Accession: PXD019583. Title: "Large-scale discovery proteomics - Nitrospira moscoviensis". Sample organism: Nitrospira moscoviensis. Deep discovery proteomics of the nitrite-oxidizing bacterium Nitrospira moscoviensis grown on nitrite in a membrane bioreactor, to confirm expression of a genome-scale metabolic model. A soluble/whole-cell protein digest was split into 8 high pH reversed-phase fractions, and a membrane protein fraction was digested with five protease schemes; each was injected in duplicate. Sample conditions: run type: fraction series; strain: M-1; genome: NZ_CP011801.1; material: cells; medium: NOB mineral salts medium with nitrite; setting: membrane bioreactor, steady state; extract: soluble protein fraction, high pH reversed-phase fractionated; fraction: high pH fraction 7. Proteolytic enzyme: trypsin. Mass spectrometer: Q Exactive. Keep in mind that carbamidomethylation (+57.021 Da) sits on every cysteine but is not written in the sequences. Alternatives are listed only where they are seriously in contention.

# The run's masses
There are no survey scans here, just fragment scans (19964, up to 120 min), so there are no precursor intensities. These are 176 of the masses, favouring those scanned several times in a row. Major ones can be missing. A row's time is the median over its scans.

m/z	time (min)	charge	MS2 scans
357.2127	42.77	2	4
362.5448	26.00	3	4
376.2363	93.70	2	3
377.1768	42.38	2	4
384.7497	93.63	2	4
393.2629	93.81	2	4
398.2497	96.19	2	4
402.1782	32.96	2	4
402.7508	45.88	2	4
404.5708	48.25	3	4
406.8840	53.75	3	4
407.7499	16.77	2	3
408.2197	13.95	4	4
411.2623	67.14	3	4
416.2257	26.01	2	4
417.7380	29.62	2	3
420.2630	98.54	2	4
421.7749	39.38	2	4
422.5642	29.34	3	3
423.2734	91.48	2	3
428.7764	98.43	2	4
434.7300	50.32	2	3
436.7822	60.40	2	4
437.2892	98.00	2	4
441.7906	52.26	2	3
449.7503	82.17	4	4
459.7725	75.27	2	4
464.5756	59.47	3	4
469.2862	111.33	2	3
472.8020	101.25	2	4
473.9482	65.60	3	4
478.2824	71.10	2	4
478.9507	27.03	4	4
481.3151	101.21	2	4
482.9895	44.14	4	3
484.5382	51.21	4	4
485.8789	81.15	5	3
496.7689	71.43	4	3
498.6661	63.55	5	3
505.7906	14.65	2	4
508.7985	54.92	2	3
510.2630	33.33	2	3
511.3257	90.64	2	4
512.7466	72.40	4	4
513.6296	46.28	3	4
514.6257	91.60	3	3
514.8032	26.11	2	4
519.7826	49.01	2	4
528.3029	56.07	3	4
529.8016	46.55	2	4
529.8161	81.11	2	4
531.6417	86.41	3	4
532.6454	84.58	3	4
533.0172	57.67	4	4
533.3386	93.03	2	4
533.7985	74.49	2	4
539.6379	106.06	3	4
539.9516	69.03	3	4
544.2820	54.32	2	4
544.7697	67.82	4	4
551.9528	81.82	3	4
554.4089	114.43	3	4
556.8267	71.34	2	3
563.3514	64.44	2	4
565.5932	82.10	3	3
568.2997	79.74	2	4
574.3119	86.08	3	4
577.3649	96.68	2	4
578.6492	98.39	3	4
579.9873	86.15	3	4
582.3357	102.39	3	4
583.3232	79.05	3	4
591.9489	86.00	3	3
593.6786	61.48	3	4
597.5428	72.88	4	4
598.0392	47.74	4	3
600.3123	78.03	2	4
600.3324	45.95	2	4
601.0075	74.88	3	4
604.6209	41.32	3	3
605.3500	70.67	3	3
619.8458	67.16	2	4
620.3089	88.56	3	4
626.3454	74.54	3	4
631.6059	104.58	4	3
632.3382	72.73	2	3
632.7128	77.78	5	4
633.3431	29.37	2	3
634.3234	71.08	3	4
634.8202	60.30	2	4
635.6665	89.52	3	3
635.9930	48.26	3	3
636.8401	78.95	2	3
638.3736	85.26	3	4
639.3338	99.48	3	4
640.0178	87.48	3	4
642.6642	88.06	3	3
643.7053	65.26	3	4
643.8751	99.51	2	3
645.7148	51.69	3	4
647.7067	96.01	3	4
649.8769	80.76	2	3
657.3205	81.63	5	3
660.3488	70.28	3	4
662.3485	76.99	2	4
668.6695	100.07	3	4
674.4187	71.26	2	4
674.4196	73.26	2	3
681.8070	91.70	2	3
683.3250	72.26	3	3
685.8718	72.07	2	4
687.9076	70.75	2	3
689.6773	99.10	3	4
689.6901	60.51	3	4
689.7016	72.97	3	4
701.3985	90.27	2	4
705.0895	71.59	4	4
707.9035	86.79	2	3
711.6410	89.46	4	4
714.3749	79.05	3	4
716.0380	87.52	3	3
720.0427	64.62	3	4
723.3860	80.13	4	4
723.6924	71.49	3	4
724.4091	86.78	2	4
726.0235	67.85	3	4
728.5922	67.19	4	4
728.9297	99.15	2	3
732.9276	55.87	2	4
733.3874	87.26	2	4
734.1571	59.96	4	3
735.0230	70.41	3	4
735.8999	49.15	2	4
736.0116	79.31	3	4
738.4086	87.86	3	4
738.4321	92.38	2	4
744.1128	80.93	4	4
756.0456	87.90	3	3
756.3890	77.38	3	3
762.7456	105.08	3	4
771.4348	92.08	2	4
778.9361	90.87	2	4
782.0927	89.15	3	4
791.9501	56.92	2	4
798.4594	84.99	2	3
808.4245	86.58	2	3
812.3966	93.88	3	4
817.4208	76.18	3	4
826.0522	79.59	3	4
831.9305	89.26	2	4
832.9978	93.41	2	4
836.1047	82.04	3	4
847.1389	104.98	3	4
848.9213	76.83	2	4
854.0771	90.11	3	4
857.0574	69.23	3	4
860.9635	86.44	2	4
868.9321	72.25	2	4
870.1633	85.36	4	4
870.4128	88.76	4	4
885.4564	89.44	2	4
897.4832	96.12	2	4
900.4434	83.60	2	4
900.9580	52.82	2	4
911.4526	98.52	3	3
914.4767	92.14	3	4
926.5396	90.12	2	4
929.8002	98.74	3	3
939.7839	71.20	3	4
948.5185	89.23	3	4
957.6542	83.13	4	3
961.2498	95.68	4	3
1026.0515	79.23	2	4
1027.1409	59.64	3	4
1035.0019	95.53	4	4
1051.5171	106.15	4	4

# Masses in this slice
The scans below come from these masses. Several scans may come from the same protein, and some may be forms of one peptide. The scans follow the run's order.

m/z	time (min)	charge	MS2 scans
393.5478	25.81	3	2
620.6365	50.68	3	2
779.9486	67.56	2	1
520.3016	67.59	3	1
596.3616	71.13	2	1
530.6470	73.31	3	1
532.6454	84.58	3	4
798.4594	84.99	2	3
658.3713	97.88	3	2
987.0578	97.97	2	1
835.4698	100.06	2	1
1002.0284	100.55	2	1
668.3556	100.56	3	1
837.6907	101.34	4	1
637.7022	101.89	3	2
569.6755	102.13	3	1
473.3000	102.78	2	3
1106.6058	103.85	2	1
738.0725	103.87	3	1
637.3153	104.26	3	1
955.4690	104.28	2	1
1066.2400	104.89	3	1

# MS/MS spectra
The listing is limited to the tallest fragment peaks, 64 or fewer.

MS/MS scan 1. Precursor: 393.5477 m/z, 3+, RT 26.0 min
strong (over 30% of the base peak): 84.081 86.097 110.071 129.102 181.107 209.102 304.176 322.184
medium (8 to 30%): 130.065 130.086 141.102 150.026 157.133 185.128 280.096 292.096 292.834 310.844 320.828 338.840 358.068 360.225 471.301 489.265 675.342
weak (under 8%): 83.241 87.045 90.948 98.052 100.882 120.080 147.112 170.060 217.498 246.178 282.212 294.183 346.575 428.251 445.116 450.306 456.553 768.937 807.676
Fragment matches: nothing assigned
Top hit: no confident match

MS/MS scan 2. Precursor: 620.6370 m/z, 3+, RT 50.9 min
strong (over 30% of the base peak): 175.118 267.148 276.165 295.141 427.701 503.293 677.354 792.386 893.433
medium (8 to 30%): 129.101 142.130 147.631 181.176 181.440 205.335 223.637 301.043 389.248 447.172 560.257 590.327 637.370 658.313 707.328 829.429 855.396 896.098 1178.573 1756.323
Fragment matches: 175.12: y1 +R; 276.17: y2 +T; 389.25: y3 +L; 503.29: y4 +N; 590.33: y5 +S; 677.35: y6 +S; 792.39: y7 +D; 893.43: y8 +T; 1178.57: y11 +GDL; 658.31: y12²⁺ +H; 295.14: b2 +FF; 427.70: b7²⁺; 267.15: a2; 447.17: HHGD internal
Top hit: FFLHHGDLTDSSNLTR
Assignment confidence: very strong, 99%
Protein: GDP-mannose 4,6-dehydratase (gmd, A0A0K2GG40)

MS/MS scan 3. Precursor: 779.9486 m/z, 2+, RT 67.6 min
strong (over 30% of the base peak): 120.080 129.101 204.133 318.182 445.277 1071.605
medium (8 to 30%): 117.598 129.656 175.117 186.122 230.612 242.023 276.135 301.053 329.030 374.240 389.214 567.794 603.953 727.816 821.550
Fragment matches: 204.13: y2 +GK; 374.24: y4 +GL; 445.28: y5 +A; 1071.61: y11; 318.18: b3 +LGF; 389.21: b4 +A; 129.10: y1-H2O; 186.12: y2-H2O; 276.14: GFA internal; 120.08: imm(F)
Top hit: LGFAVGNKDVLAGLGK
Assignment confidence: strong, 90%
Protein: Aminotransferase (dapL, A0A0K2G7A0)

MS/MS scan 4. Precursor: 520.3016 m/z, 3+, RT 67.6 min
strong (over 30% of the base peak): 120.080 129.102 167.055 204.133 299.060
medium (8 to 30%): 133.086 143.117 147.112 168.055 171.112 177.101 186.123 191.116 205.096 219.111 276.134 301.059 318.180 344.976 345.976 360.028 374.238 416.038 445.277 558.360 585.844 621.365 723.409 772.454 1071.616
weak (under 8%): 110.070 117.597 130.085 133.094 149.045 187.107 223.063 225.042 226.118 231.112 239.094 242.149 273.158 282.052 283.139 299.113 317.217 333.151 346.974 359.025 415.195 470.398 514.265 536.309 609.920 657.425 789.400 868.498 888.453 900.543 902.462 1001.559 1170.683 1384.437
The same neutral mass as scan 3, at another charge and at about the same time. Shared peaks include that scan's b3, y2, y4, y5 and y11.
Fragment matches: 147.11: y1 +K; 204.13: y2 +G; 317.22: y3 +L; 374.24: y4 +G; 445.28: y5 +A; 558.36: y6 +L; 657.43: y7 +V; 772.45: y8 +D; 900.54: y9 +K; 1071.62: y11 +GN; 536.31: y11²⁺; 1170.68: y12 +V; 585.84: y12²⁺; 621.37: y13²⁺ +A; 723.41: y15²⁺ +GF; 171.11: b2 +LG; 318.18: b3 +F; 902.46: b9; 129.10: y1-H2O; 130.09: y1-NH3; 186.12: y2-H2O; 187.11: y2-NH3; 143.12: a2; 177.10: GF-CO internal; 191.12: FA-CO internal; 205.10: GF internal; 219.11: FA internal; 242.15: LAG internal; 276.13: GFA internal; 415.20: GNKD internal; 120.08: imm(F)
Top hit: LGFAVGNKDVLAGLGK
Assignment confidence: very strong, 99%
Protein: Aminotransferase (dapL, A0A0K2G7A0)

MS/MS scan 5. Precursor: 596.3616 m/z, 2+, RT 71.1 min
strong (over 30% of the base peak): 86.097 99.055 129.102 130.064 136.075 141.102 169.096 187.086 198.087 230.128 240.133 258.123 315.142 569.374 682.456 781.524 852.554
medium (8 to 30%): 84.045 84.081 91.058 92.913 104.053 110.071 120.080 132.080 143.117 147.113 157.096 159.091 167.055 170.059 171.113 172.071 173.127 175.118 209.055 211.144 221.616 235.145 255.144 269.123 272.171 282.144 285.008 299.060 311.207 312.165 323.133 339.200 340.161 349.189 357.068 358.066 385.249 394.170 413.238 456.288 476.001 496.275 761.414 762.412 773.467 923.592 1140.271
Fragment matches: 175.12: y1 +R; 272.17: y2 +P; 385.25: y3 +L; 456.29: y4 +A; 569.37: y5 +L; 682.46: y6 +I; 781.52: y7 +V; 852.55: y8 +A; 923.59: y9 +A; 172.07: b2 +GN; 269.12: b3 +P; 340.16: b4 +A; 255.14: y2-NH3; 323.13: b4-NH3; 394.17: b5-NH3; 312.17: a4; 240.13: PAA internal; 339.20: PAAV internal; 86.10: imm(L/I)
Top hit: GNPAAVILALPR
Assignment confidence: very strong, 99%
Protein: Putative Phosphoribosyltransferase (NITMOv2_3934, A0A0K2GHH7)

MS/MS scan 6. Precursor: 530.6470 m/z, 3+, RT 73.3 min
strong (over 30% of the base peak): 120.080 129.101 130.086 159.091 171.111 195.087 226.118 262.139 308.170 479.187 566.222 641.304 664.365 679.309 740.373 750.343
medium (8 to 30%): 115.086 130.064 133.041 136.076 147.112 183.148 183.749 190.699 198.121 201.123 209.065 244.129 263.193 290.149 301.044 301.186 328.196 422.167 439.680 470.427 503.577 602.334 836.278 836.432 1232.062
Fragment matches: 147.11: y1 +K; 262.14: y2 +D; 664.37: y6; 129.10: y1-H2O; 130.09: y1-NH3; 244.13: y2-H2O; 290.15: FAA internal; 120.08: imm(F); 136.08: imm(Y)
Top hit: IKTLPPYLFAAIDK
Assignment confidence: weak, 60%
Protein: Aminotransferase (dapL, A0A0K2G7A0), if the peptide is right
Probable co-eluting peptide: GHLFDAVVALSGCDK, 3+, precursor 530.26. Ions: 195.09: b2; 308.17: b3; 566.22: y5; 641.30: b6; 679.31: y6; 740.37: b7; 750.34: y7

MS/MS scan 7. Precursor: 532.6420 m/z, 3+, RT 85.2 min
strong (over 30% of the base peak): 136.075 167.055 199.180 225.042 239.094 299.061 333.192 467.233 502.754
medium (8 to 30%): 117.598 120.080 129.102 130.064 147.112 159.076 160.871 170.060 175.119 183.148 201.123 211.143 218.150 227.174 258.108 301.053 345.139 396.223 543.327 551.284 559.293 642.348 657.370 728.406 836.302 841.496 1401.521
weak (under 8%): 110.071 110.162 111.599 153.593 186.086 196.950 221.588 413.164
Fragment matches: 147.11: y1 +K; 333.19: y2 +W; 543.33: y4 +PI; 657.37: y5 +N; 728.41: y6 +A; 841.50: y7 +L; 227.17: b2 +LL; 642.35: b6; 129.10: y1-H2O; 199.18: a2; 345.14: SEQ internal; 396.22: LANP internal
Top hit: LLASEQILANPIWK
Assignment confidence: very strong, 99%
Protein: Uncharacterized protein (NITMOv2_2092, A0A0K2GCD0)

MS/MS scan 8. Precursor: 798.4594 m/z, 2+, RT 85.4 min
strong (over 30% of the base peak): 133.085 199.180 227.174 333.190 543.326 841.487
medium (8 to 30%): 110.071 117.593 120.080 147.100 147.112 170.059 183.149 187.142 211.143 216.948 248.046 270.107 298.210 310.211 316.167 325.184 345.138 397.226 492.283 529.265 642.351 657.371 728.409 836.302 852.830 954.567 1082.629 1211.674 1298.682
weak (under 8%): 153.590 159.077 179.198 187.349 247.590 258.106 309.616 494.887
Same neutral mass as scan 7, at another charge and at about the same time. Recurring here: that scan's b2, y1, y2, y4, y5, y6 and y7.
Fragment matches: 147.11: y1 +K; 333.19: y2 +W; 543.33: y4 +PI; 657.37: y5 +N; 728.41: y6 +A; 841.49: y7 +L; 954.57: y8 +I; 1082.63: y9 +Q; 1211.67: y10 +E; 227.17: b2 +LL; 298.21: b3 +A; 316.17: y2-NH3; 199.18: a2; 159.08: AS internal; 183.15: PI-CO internal; 211.14: PI internal; 258.11: EQ internal; 325.18: NPI internal; 345.14: SEQ internal
Top hit: LLASEQILANPIWK
Assignment confidence: very strong, 99%
Protein: Uncharacterized protein (NITMOv2_2092, A0A0K2GCD0)

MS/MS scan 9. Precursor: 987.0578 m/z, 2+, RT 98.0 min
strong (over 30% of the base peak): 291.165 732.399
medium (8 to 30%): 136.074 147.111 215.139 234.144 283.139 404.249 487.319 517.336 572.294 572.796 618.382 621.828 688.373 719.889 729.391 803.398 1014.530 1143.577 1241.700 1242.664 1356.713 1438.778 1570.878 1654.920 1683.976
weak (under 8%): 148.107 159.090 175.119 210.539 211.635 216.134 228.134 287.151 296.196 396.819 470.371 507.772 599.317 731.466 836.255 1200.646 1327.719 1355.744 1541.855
Fragment matches: 147.11: y1 +K; 234.14: y2 +S; 291.17: y3 +G; 404.25: y4 +I; 517.34: y5 +L; 618.38: y6 +T; 731.47: y7 +L; 1241.70: y12; 1356.71: y13 +D; 1570.88: y15 +TL; 732.40: b6; 1014.53: b9 +PAN; 507.77: b9²⁺; 1143.58: b10 +E; 572.29: b10²⁺; 1242.66: b11 +V; 621.83: b11²⁺; 1355.74: b12 +L; 216.13: y2-H2O; 287.15: b2-NH3; 1438.78: b13-H2O; 719.89: b13-H2O²⁺; 215.14: TL internal; 283.14: PAN internal; 572.80: b10²⁺ isotope
Top hit: FRVTLDPANEVLTLIGSK
Assignment confidence: very strong, 99%
Protein: Aminotransferase (dapL, A0A0K2G7A0)

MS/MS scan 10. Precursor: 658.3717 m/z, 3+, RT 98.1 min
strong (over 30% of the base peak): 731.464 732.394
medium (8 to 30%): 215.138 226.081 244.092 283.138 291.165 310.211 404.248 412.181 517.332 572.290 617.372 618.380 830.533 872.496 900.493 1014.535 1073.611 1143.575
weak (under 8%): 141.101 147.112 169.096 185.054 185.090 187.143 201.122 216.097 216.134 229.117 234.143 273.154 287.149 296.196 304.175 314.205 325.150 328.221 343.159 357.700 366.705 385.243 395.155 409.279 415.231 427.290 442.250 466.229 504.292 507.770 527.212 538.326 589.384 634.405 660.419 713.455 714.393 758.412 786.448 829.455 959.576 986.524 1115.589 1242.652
The same neutral mass as scan 9, at another charge and at about the same time. Shared peaks include scan 9's b11, y1, y2, y3, y4, y5, y6 and y7.
Fragment matches: 147.11: y1 +K; 234.14: y2 +S; 291.17: y3 +G; 404.25: y4 +I; 517.33: y5 +L; 618.38: y6 +T; 731.46: y7 +L; 830.53: y8 +V; 959.58: y9 +E; 1073.61: y10 +N; 304.18: b2 +FR; 504.29: b4 +VT; 617.37: b5 +L; 732.39: b6 +D; 366.71: b6²⁺; 829.46: b7 +P; 415.23: b7²⁺; 900.49: b8 +A; 1014.54: b9 +N; 507.77: b9²⁺; 1143.58: b10 +E; 572.29: b10²⁺; 1242.65: b11 +V; 216.13: y2-H2O; 273.15: y3-H2O; 713.46: y7-H2O; 287.15: b2-NH3; 714.39: b6-H2O; 357.70: b6-H2O²⁺; 589.38: a5; 872.50: a8; 141.10: PA-CO internal; 169.10: PA internal; 187.14: TL-CO internal; 201.12: VT internal; 215.14: TL internal; 216.10: NE-CO internal; 226.08: NE-H2O internal; 229.12: LD internal; 244.09: NE internal; 283.14: PAN internal; 296.20: VTL-H2O internal; 310.21: LTL-H2O internal; 314.21: VTL internal; 325.15: NEV-H2O internal; 328.22: LTL internal; 343.16: NEV internal; 385.24: TLIG internal; 412.18: PANE internal; 427.29: VLTL internal
Top hit: FRVTLDPANEVLTLIGSK
Assignment confidence: very strong, 99%
Protein: Aminotransferase (dapL, A0A0K2G7A0)

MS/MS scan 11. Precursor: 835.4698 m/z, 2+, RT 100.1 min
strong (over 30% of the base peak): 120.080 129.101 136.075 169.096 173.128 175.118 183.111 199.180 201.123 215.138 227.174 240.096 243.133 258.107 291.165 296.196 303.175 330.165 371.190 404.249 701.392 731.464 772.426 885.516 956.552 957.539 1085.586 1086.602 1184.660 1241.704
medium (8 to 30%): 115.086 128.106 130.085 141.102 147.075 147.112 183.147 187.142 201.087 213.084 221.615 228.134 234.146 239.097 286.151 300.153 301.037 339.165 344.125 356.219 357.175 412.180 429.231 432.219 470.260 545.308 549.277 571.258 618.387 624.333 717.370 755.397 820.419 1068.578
Compared with scan 10, the neutral mass is about 303.17 Da lighter. Recurring here: scan 10's y1, y2, y3, y4 and y7. Shifted by that mass: that scan's b4 to 201.12 (b2 here), b6 to 429.23 (b4 here).
Fragment matches: 147.11: y1 +K; 234.15: y2 +S; 291.17: y3 +G; 404.25: y4 +I; 731.46: y7 +LTL; 1241.70: y12; 201.12: b2 +VT; 429.23: b4 +LD; 129.10: y1-H2O; 130.09: y1-NH3; 183.11: b2-H2O; 296.20: b3-H2O; 173.13: a2; 330.17: TLD internal; 412.18: PANE internal; 624.33: PANEVL internal
Top hit: VTLDPANEVLTLIGSK
Assignment confidence: very strong, 99%
Protein: Aminotransferase (dapL, A0A0K2G7A0)

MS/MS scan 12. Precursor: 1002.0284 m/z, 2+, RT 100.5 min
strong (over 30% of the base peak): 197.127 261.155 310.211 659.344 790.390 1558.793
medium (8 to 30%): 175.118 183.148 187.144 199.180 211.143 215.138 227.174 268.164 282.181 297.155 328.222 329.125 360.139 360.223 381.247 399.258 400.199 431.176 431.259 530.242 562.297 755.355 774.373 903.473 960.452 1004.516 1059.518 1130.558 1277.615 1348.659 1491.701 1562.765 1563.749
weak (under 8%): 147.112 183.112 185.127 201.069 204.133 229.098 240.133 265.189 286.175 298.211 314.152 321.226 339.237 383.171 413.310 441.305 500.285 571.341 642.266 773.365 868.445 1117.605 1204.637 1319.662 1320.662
Fragment matches: 147.11: y1 +K; 204.13: y2 +G; 261.16: y3 +G; 360.22: y4 +V; 431.26: y5 +A; 562.30: y6 +M; 790.39: y8 +PM; 903.47: y9 +L; 1004.52: y10 +T; 1117.61: y11 +L; 1204.64: y12 +S; 1319.66: y13 +D; 1491.70: y15 +GD; 215.14: b2 +LT; 328.22: b3 +L; 441.31: b4 +L; 773.37: y8-NH3; 197.13: b2-H2O; 310.21: b3-H2O; 187.14: a2; 413.31: a4; 183.15: LP-CO internal; 185.13: LA internal; 199.18: LL-CO internal; 211.14: LP internal; 227.17: LL internal; 229.10: PM internal; 298.21: LLA internal; 360.14: PMM internal; 399.26: TLLA internal; 431.18: DDSL internal; 530.24: PMMAV internal; 1320.66: y13 isotope
Top hit: LTLLAGDDSLTLPMMAVGGK
Assignment confidence: very strong, 99%
Protein: 4-hydroxy-tetrahydrodipicolinate synthase (dapA, A0A0K2G8B5)
Probable co-eluting peptide: AGMSVPIAFAVWDGANIER, 2+, precursor 1002.50. Ions: 175.12: y1; 659.34: y6; 774.37: y7; 960.45: y8; 1059.52: y9; 1130.56: y10; 1277.62: y11; 1348.66: y12; 1558.79: y14

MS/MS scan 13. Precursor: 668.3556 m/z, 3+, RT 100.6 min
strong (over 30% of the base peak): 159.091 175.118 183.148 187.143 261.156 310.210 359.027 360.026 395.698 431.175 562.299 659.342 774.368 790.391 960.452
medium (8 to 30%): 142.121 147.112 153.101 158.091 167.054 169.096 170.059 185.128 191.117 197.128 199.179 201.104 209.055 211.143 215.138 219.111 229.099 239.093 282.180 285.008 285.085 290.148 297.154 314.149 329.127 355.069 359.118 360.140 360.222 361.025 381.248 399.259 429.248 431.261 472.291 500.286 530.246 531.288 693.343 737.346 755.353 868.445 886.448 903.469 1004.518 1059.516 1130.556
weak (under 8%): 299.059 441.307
The same neutral mass as scan 12, at another charge and at about the same time. The peaks in common include that scan's y1, y3, y4, y5, y6, y8, y9 and y10.
Fragment matches: 147.11: y1 +K; 261.16: y3 +GG; 360.22: y4 +V; 431.26: y5 +A; 562.30: y6 +M; 693.34: y7 +M; 790.39: y8 +P; 395.70: y8²⁺; 903.47: y9 +L; 1004.52: y10 +T; 215.14: b2 +LT; 441.31: b4 +LL; 886.45: b9; 737.35: y15-H2O²⁺; 197.13: b2-H2O; 310.21: b3-H2O; 868.45: b9-H2O; 187.14: a2; 359.12: AGDD internal; 360.14: PMM internal; 399.26: TLLA internal; 431.18: DDSL internal; 530.25: PMMAV internal
Top hit: LTLLAGDDSLTLPMMAVGGK
Assignment confidence: very strong, 99%
Protein: 4-hydroxy-tetrahydrodipicolinate synthase (dapA, A0A0K2G8B5)
Probable co-eluting peptide: AGMSVPIAFAVWDGANIER, 3+, precursor 668.67. Ions: 175.12: y1; 531.29: y4; 659.34: y6; 774.37: y7; 960.45: y8; 1059.52: y9; 1130.56: y10

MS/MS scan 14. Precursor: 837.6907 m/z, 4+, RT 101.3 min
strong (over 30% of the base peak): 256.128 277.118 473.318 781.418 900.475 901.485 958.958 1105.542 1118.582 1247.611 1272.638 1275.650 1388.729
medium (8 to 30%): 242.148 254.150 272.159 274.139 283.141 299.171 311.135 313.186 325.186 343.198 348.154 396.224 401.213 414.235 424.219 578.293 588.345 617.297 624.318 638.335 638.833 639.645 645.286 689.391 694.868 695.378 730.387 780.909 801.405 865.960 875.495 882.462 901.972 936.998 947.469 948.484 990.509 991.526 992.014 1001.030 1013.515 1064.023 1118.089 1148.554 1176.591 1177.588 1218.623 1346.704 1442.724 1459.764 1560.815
Fragment matches: 473.32: y4; 588.35: y5 +D; 689.39: y6 +T; 875.50: y8 +SV; 990.51: y9 +D; 1105.54: y10 +D; 1218.62: y11 +L; 1275.65: y12 +G; 638.34: y12²⁺; 1388.73: y13 +L; 694.87: y13²⁺; 1459.76: y14 +A; 730.39: y14²⁺; 1560.82: y15 +T; 780.91: y15²⁺; 865.96: y17²⁺ +GI; 901.49: y18²⁺ +A; 937.00: y19²⁺ +A; 1001.03: y20²⁺ +Q; 801.41: b8; 401.21: b8²⁺; 900.48: b9 +V; 1176.59: b11 +FE; 1247.61: b12 +A; 624.32: b12²⁺; 1346.70: b13 +V; 1442.72: y14-NH3; 992.01: y20-H2O²⁺; 882.46: b9-H2O; 242.15: AGI internal; 254.15: GIT-H2O internal; 272.16: GIT internal; 277.12: FE internal; 299.17: AVQ internal; 313.19: AAGI internal; 343.20: AGIT internal; 348.15: FEA internal; 638.83: y12²⁺ isotope; 1177.59: b11 isotope
Top hit: VKSNLDSGVFEAVQAAGITALGLDDSVTDGIRK as its M+1 isotope
Assignment confidence: very strong, 99%
Protein: Aminotransferase (dapL, A0A0K2G7A0)

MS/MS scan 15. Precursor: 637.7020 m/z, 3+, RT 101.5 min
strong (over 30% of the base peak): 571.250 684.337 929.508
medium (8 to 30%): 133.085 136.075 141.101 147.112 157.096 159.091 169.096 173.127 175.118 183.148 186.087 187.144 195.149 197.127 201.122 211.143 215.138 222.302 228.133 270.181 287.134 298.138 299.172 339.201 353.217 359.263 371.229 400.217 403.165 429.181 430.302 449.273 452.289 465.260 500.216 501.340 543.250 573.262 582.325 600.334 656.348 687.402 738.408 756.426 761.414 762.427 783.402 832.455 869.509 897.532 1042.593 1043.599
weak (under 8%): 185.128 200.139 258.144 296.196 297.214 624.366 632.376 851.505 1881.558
Fragment matches: 147.11: y1 +K; 359.26: y3 +LV; 430.30: y4 +A; 501.34: y5 +A; 632.38: y6 +M; 761.41: y7 +E; 832.46: y8 +A; 929.51: y9 +P; 465.26: y9²⁺; 1042.59: y10 +L; 157.10: b2 +GV; 270.18: b3 +I; 371.23: b4 +T; 756.43: b8; 869.51: b9 +L; 762.43: y15-NH3²⁺; 353.22: b4-H2O; 452.29: b5-H2O; 624.37: b7-H2O; 738.41: b8-H2O; 851.51: b9-H2O; 287.13: TAN internal; 298.14: PAE internal; 299.17: ANL internal; 400.22: TANL internal; 403.17: AEMA internal; 429.18: PAEM internal; 500.22: PAEMA internal; 571.25: PAEMAA internal; 1043.60: y10 isotope
Top hit: GVITVTANLLPAEMAALVK
Assignment confidence: very strong, 99%
Protein: 4-hydroxy-tetrahydrodipicolinate synthase (dapA, A0A0K2G8B5)

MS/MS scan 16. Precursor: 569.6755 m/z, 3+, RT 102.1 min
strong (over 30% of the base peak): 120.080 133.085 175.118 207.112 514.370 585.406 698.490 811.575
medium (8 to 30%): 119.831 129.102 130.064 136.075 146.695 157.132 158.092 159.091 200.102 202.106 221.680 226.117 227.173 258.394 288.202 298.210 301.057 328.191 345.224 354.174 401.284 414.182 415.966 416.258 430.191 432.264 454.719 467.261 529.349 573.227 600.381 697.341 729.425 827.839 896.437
Fragment matches: 175.12: y1 +R; 288.20: y2 +L; 401.28: y3 +L; 514.37: y4 +I; 585.41: y5 +A; 698.49: y6 +L; 811.58: y7 +L; 354.17: b4; 467.26: b5 +L; 697.34: b7 +TE; 896.44: b9 +AQ; 158.09: y1-NH3; 200.10: QA internal; 226.12: PQ internal; 227.17: LL internal; 298.21: LLA internal; 430.19: TEAQ internal
Top hit: GPQALTEAQLLAILLR
Assignment confidence: very strong, 99%
Protein: MPN domain-containing protein (NITMOv2_2056, A0A0K2GC03)

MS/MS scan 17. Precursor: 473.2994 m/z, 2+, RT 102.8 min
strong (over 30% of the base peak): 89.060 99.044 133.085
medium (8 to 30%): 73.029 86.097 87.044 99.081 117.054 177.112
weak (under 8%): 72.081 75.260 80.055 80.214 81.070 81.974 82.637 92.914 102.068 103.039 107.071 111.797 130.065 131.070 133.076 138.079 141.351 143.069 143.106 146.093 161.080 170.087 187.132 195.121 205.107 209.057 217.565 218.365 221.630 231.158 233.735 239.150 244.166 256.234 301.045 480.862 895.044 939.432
Fragment matches: nothing assigned
Top hit: unidentified

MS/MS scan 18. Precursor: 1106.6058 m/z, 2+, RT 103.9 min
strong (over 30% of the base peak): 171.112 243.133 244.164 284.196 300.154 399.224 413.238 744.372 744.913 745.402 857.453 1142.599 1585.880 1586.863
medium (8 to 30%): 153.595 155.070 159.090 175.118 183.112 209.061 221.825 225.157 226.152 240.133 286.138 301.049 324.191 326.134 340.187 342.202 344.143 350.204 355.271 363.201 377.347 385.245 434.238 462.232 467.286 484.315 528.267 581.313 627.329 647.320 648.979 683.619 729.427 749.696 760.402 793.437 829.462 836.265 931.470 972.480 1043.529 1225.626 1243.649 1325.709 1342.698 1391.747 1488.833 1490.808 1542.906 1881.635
Fragment matches: 244.16: y2 +PK; 729.43: y6; 1488.83: y13; 744.91: y13²⁺; 1585.88: y14 +P; 793.44: y14²⁺; 171.11: b2 +LG; 284.20: b3 +L; 413.24: b4 +E; 627.33: b6 +VD; 226.15: y2-H2O; 385.25: a4; 240.13: PAA internal; 300.15: GLE internal; 324.19: LEV-H2O internal; 326.13: EVD-H2O internal; 342.20: LEV internal; 344.14: EVD internal; 363.20: PPPA internal; 399.22: GLEV internal; 434.24: PPPAA internal; 647.32: PPAAFY internal; 159.09: imm(W)
Top hit: LGLEVDPPPAAFYIWVTVPK
Assignment confidence: strong, 90%
Protein: Aminotransferase (dapL, A0A0K2G7A0)

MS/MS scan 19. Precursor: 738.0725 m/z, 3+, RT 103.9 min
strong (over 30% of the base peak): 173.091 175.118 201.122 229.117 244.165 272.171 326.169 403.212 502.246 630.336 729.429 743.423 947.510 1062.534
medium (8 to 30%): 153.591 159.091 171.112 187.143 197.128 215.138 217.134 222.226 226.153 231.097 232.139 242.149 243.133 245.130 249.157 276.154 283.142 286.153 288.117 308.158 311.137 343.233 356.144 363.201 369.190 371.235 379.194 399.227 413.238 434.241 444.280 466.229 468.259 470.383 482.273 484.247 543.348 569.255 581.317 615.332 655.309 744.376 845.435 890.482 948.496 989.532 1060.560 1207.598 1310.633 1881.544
Same neutral mass as scan 18, in a different charge state and at about the same time. Recurring here: scan 18's b2, b4, y2 and y6.
Fragment matches: 244.17: y2 +PK; 343.23: y3 +V; 444.28: y4 +T; 543.35: y5 +V; 729.43: y6 +W; 171.11: b2 +LG; 413.24: b4 +LE; 989.53: b10; 1060.56: b11 +A; 226.15: y2-H2O; 159.09: imm(W)
Top hit: LGLEVDPPPAAFYIWVTVPK
Assignment confidence: strong, 90%
Protein: Aminotransferase (dapL, A0A0K2G7A0)

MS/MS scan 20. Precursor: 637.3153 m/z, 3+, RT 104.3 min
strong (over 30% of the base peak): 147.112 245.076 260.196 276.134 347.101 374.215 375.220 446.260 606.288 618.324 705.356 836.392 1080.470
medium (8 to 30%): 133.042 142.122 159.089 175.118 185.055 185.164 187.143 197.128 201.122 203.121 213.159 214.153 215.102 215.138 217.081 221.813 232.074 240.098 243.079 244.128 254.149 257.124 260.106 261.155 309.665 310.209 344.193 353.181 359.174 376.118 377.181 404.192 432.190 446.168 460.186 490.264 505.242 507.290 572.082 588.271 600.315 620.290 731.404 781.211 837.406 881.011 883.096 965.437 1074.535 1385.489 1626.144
Fragment matches: 147.11: y1 +K; 260.20: y2 +L; 375.22: y3 +D; 446.26: y4 +A; 606.29: y5 +C; 705.36: y6 +V; 353.18: y6²⁺; 836.39: y7 +M; 965.44: y8 +E; 1080.47: y9 +D; 215.14: b2 +IT; 490.26: b4 +FQ; 618.32: b5 +Q; 731.40: b6 +L; 1074.54: b9 +VDE; 588.27: y5-H2O; 197.13: b2-H2O; 344.19: b3-H2O; 600.32: b5-H2O; 187.14: a2; 185.16: LV-CO internal; 213.16: LV internal; 215.10: VD internal; 217.08: DE-CO internal; 232.07: CA internal; 245.08: DE internal; 257.12: QQ internal; 260.11: VC internal; 276.13: FQ internal; 347.10: CAD internal; 376.12: DEM internal; 377.18: TFQ internal; 404.19: FQQ internal; 446.17: VCAD internal; 460.19: CADL internal; 133.04: imm(C(cam))
Top hit: ITFQQLVDEMVCADLK
Assignment confidence: very strong, 99%
Protein: GDP-mannose 4,6-dehydratase (gmd, A0A0K2GG40)

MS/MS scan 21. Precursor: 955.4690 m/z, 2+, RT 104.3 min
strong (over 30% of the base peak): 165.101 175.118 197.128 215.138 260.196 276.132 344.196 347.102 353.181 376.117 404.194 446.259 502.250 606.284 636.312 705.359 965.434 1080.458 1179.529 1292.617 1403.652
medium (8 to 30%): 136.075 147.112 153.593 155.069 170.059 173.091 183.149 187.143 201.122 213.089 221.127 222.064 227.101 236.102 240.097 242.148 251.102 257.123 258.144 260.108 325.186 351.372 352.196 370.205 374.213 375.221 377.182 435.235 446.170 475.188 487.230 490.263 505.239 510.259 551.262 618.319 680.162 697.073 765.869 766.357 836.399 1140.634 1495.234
Same neutral mass as scan 20, in a different charge state and at about the same time. Recurring here: scan 20's y2, y3, y4, y5, y6, y7, y8 and y9.
Fragment matches: 147.11: y1 +K; 260.20: y2 +L; 375.22: y3 +D; 446.26: y4 +A; 606.28: y5 +C; 705.36: y6 +V; 836.40: y7 +M; 965.43: y8 +E; 1080.46: y9 +D; 1179.53: y10 +V; 1292.62: y11 +L; 215.14: b2 +IT; 490.26: b4 +FQ; 618.32: b5 +Q; 1403.65: y12-NH3; 765.87: y13-H2O²⁺; 766.36: y13-NH3²⁺; 197.13: b2-H2O; 344.20: b3-H2O; 187.14: a2; 242.15: QL internal; 257.12: QQ internal; 276.13: FQ internal; 347.10: CAD internal; 370.21: QQL internal; 376.12: DEM internal; 377.18: TFQ internal; 446.17: VCAD internal; 505.24: TFQQ internal
Top hit: ITFQQLVDEMVCADLK
Assignment confidence: very strong, 99%
Protein: GDP-mannose 4,6-dehydratase (gmd, A0A0K2GG40)

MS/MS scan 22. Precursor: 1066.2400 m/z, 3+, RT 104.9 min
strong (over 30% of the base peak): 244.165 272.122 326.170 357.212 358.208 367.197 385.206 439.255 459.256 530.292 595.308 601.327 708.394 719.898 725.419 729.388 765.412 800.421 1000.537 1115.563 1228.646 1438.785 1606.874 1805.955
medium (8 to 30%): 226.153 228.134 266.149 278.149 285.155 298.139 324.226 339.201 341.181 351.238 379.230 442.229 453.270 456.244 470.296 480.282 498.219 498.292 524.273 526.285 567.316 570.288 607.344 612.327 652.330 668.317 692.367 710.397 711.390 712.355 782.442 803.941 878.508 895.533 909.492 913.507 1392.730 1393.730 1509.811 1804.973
Fragment matches: 244.17: y2 +PK; 358.21: y3 +N; 459.26: y4 +T; 530.29: y5 +A; 601.33: y6 +A; 729.39: y7 +Q; 800.42: y8 +A; 913.51: y9 +L; 1000.54: y10 +S; 1115.56: y11 +D; 1228.65: y12 +I; 1438.79: y14 +PI; 719.90: y14²⁺; 1509.81: y15 +A; 1606.87: y16 +P; 803.94: y16²⁺; 1804.97: y18 +PT; 272.12: b3 +GVD; 385.21: b4 +I; 498.29: b5 +I; 612.33: b6 +N; 725.42: b7 +L; 782.44: b8 +G; 1392.73: b14; 226.15: y2-H2O; 341.18: y3-NH3; 442.23: y4-NH3; 712.36: y7-NH3; 367.20: b4-H2O; 480.28: b5-H2O; 595.31: b6-NH3; 708.39: b7-NH3; 765.41: b8-NH3; 357.21: a4; 470.30: a5; 228.13: IN internal; 266.15: PAP internal; 285.16: NLG internal; 324.23: PII internal; 326.17: PDL internal; 379.23: PAPI internal; 439.26: PIID internal; 456.24: DIIN internal; 524.27: PDLPT internal; 526.29: PIIDS internal; 607.34: PAPIID internal; 1393.73: b14 isotope
Top hit: GVDIINLGIGDPDLPTPAPIIDSLAQAATNPK
Assignment confidence: very strong, 99%
Protein: Aminotransferase (dapL, A0A0K2G7A0)

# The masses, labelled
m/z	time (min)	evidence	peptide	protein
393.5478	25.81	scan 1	not assigned	-
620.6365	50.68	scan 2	FFLHHGDLTDSSNLTR	gmd
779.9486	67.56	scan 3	LGFAVGNKDVLAGLGK	dapL
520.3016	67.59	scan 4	LGFAVGNKDVLAGLGK	dapL
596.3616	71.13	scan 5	GNPAAVILALPR	Putative Phosphoribosyltransferase (A0A0K2GHH7)
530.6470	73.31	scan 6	IKTLPPYLFAAIDK (uncertain)	dapL, if the peptide is right
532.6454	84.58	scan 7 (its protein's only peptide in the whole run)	LLASEQILANPIWK	Uncharacterized protein (A0A0K2GCD0) (rests on one peptide)
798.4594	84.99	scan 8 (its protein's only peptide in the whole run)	LLASEQILANPIWK	Uncharacterized protein (A0A0K2GCD0) (rests on one peptide)
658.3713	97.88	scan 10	FRVTLDPANEVLTLIGSK	dapL
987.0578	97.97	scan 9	FRVTLDPANEVLTLIGSK	dapL
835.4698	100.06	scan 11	VTLDPANEVLTLIGSK	dapL
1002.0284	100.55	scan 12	LTLLAGDDSLTLPMMAVGGK	dapA
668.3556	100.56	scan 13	LTLLAGDDSLTLPMMAVGGK	dapA
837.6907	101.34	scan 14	VKSNLDSGVFEAVQAAGITALGLDDSVTDGIRK as its M+1 isotope	dapL
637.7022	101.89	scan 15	GVITVTANLLPAEMAALVK	dapA
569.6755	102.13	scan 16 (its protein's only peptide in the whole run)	GPQALTEAQLLAILLR	MPN domain-containing protein (A0A0K2GC03) (rests on one peptide)
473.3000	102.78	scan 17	not assigned	-
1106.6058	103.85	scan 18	LGLEVDPPPAAFYIWVTVPK	dapL
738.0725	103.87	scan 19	LGLEVDPPPAAFYIWVTVPK	dapL
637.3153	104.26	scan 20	ITFQQLVDEMVCADLK	gmd
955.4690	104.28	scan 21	ITFQQLVDEMVCADLK	gmd
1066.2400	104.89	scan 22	GVDIINLGIGDPDLPTPAPIIDSLAQAATNPK	dapL

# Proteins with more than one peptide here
- Scans 2, 20 and 21: 2 peptides of GDP-mannose 4,6-dehydratase (gmd, A0A0K2GG40). These scans cover residues 60-75 and 328-343 of its 363 residues.
- Scans 3, 4, 9, 10, 11, 14, 18, 19 and 22: 6 peptides of Aminotransferase (dapL, A0A0K2G7A0). These scans cover residues 34-65, 90-107, 252-300 and 316-335 of its 391 residues. Scan 6 may belong here too.
- Scans 12, 13 and 15: 2 peptides of 4-hydroxy-tetrahydrodipicolinate synthase (dapA, A0A0K2G8B5). These scans cover residues 180-218 of its 290 residues.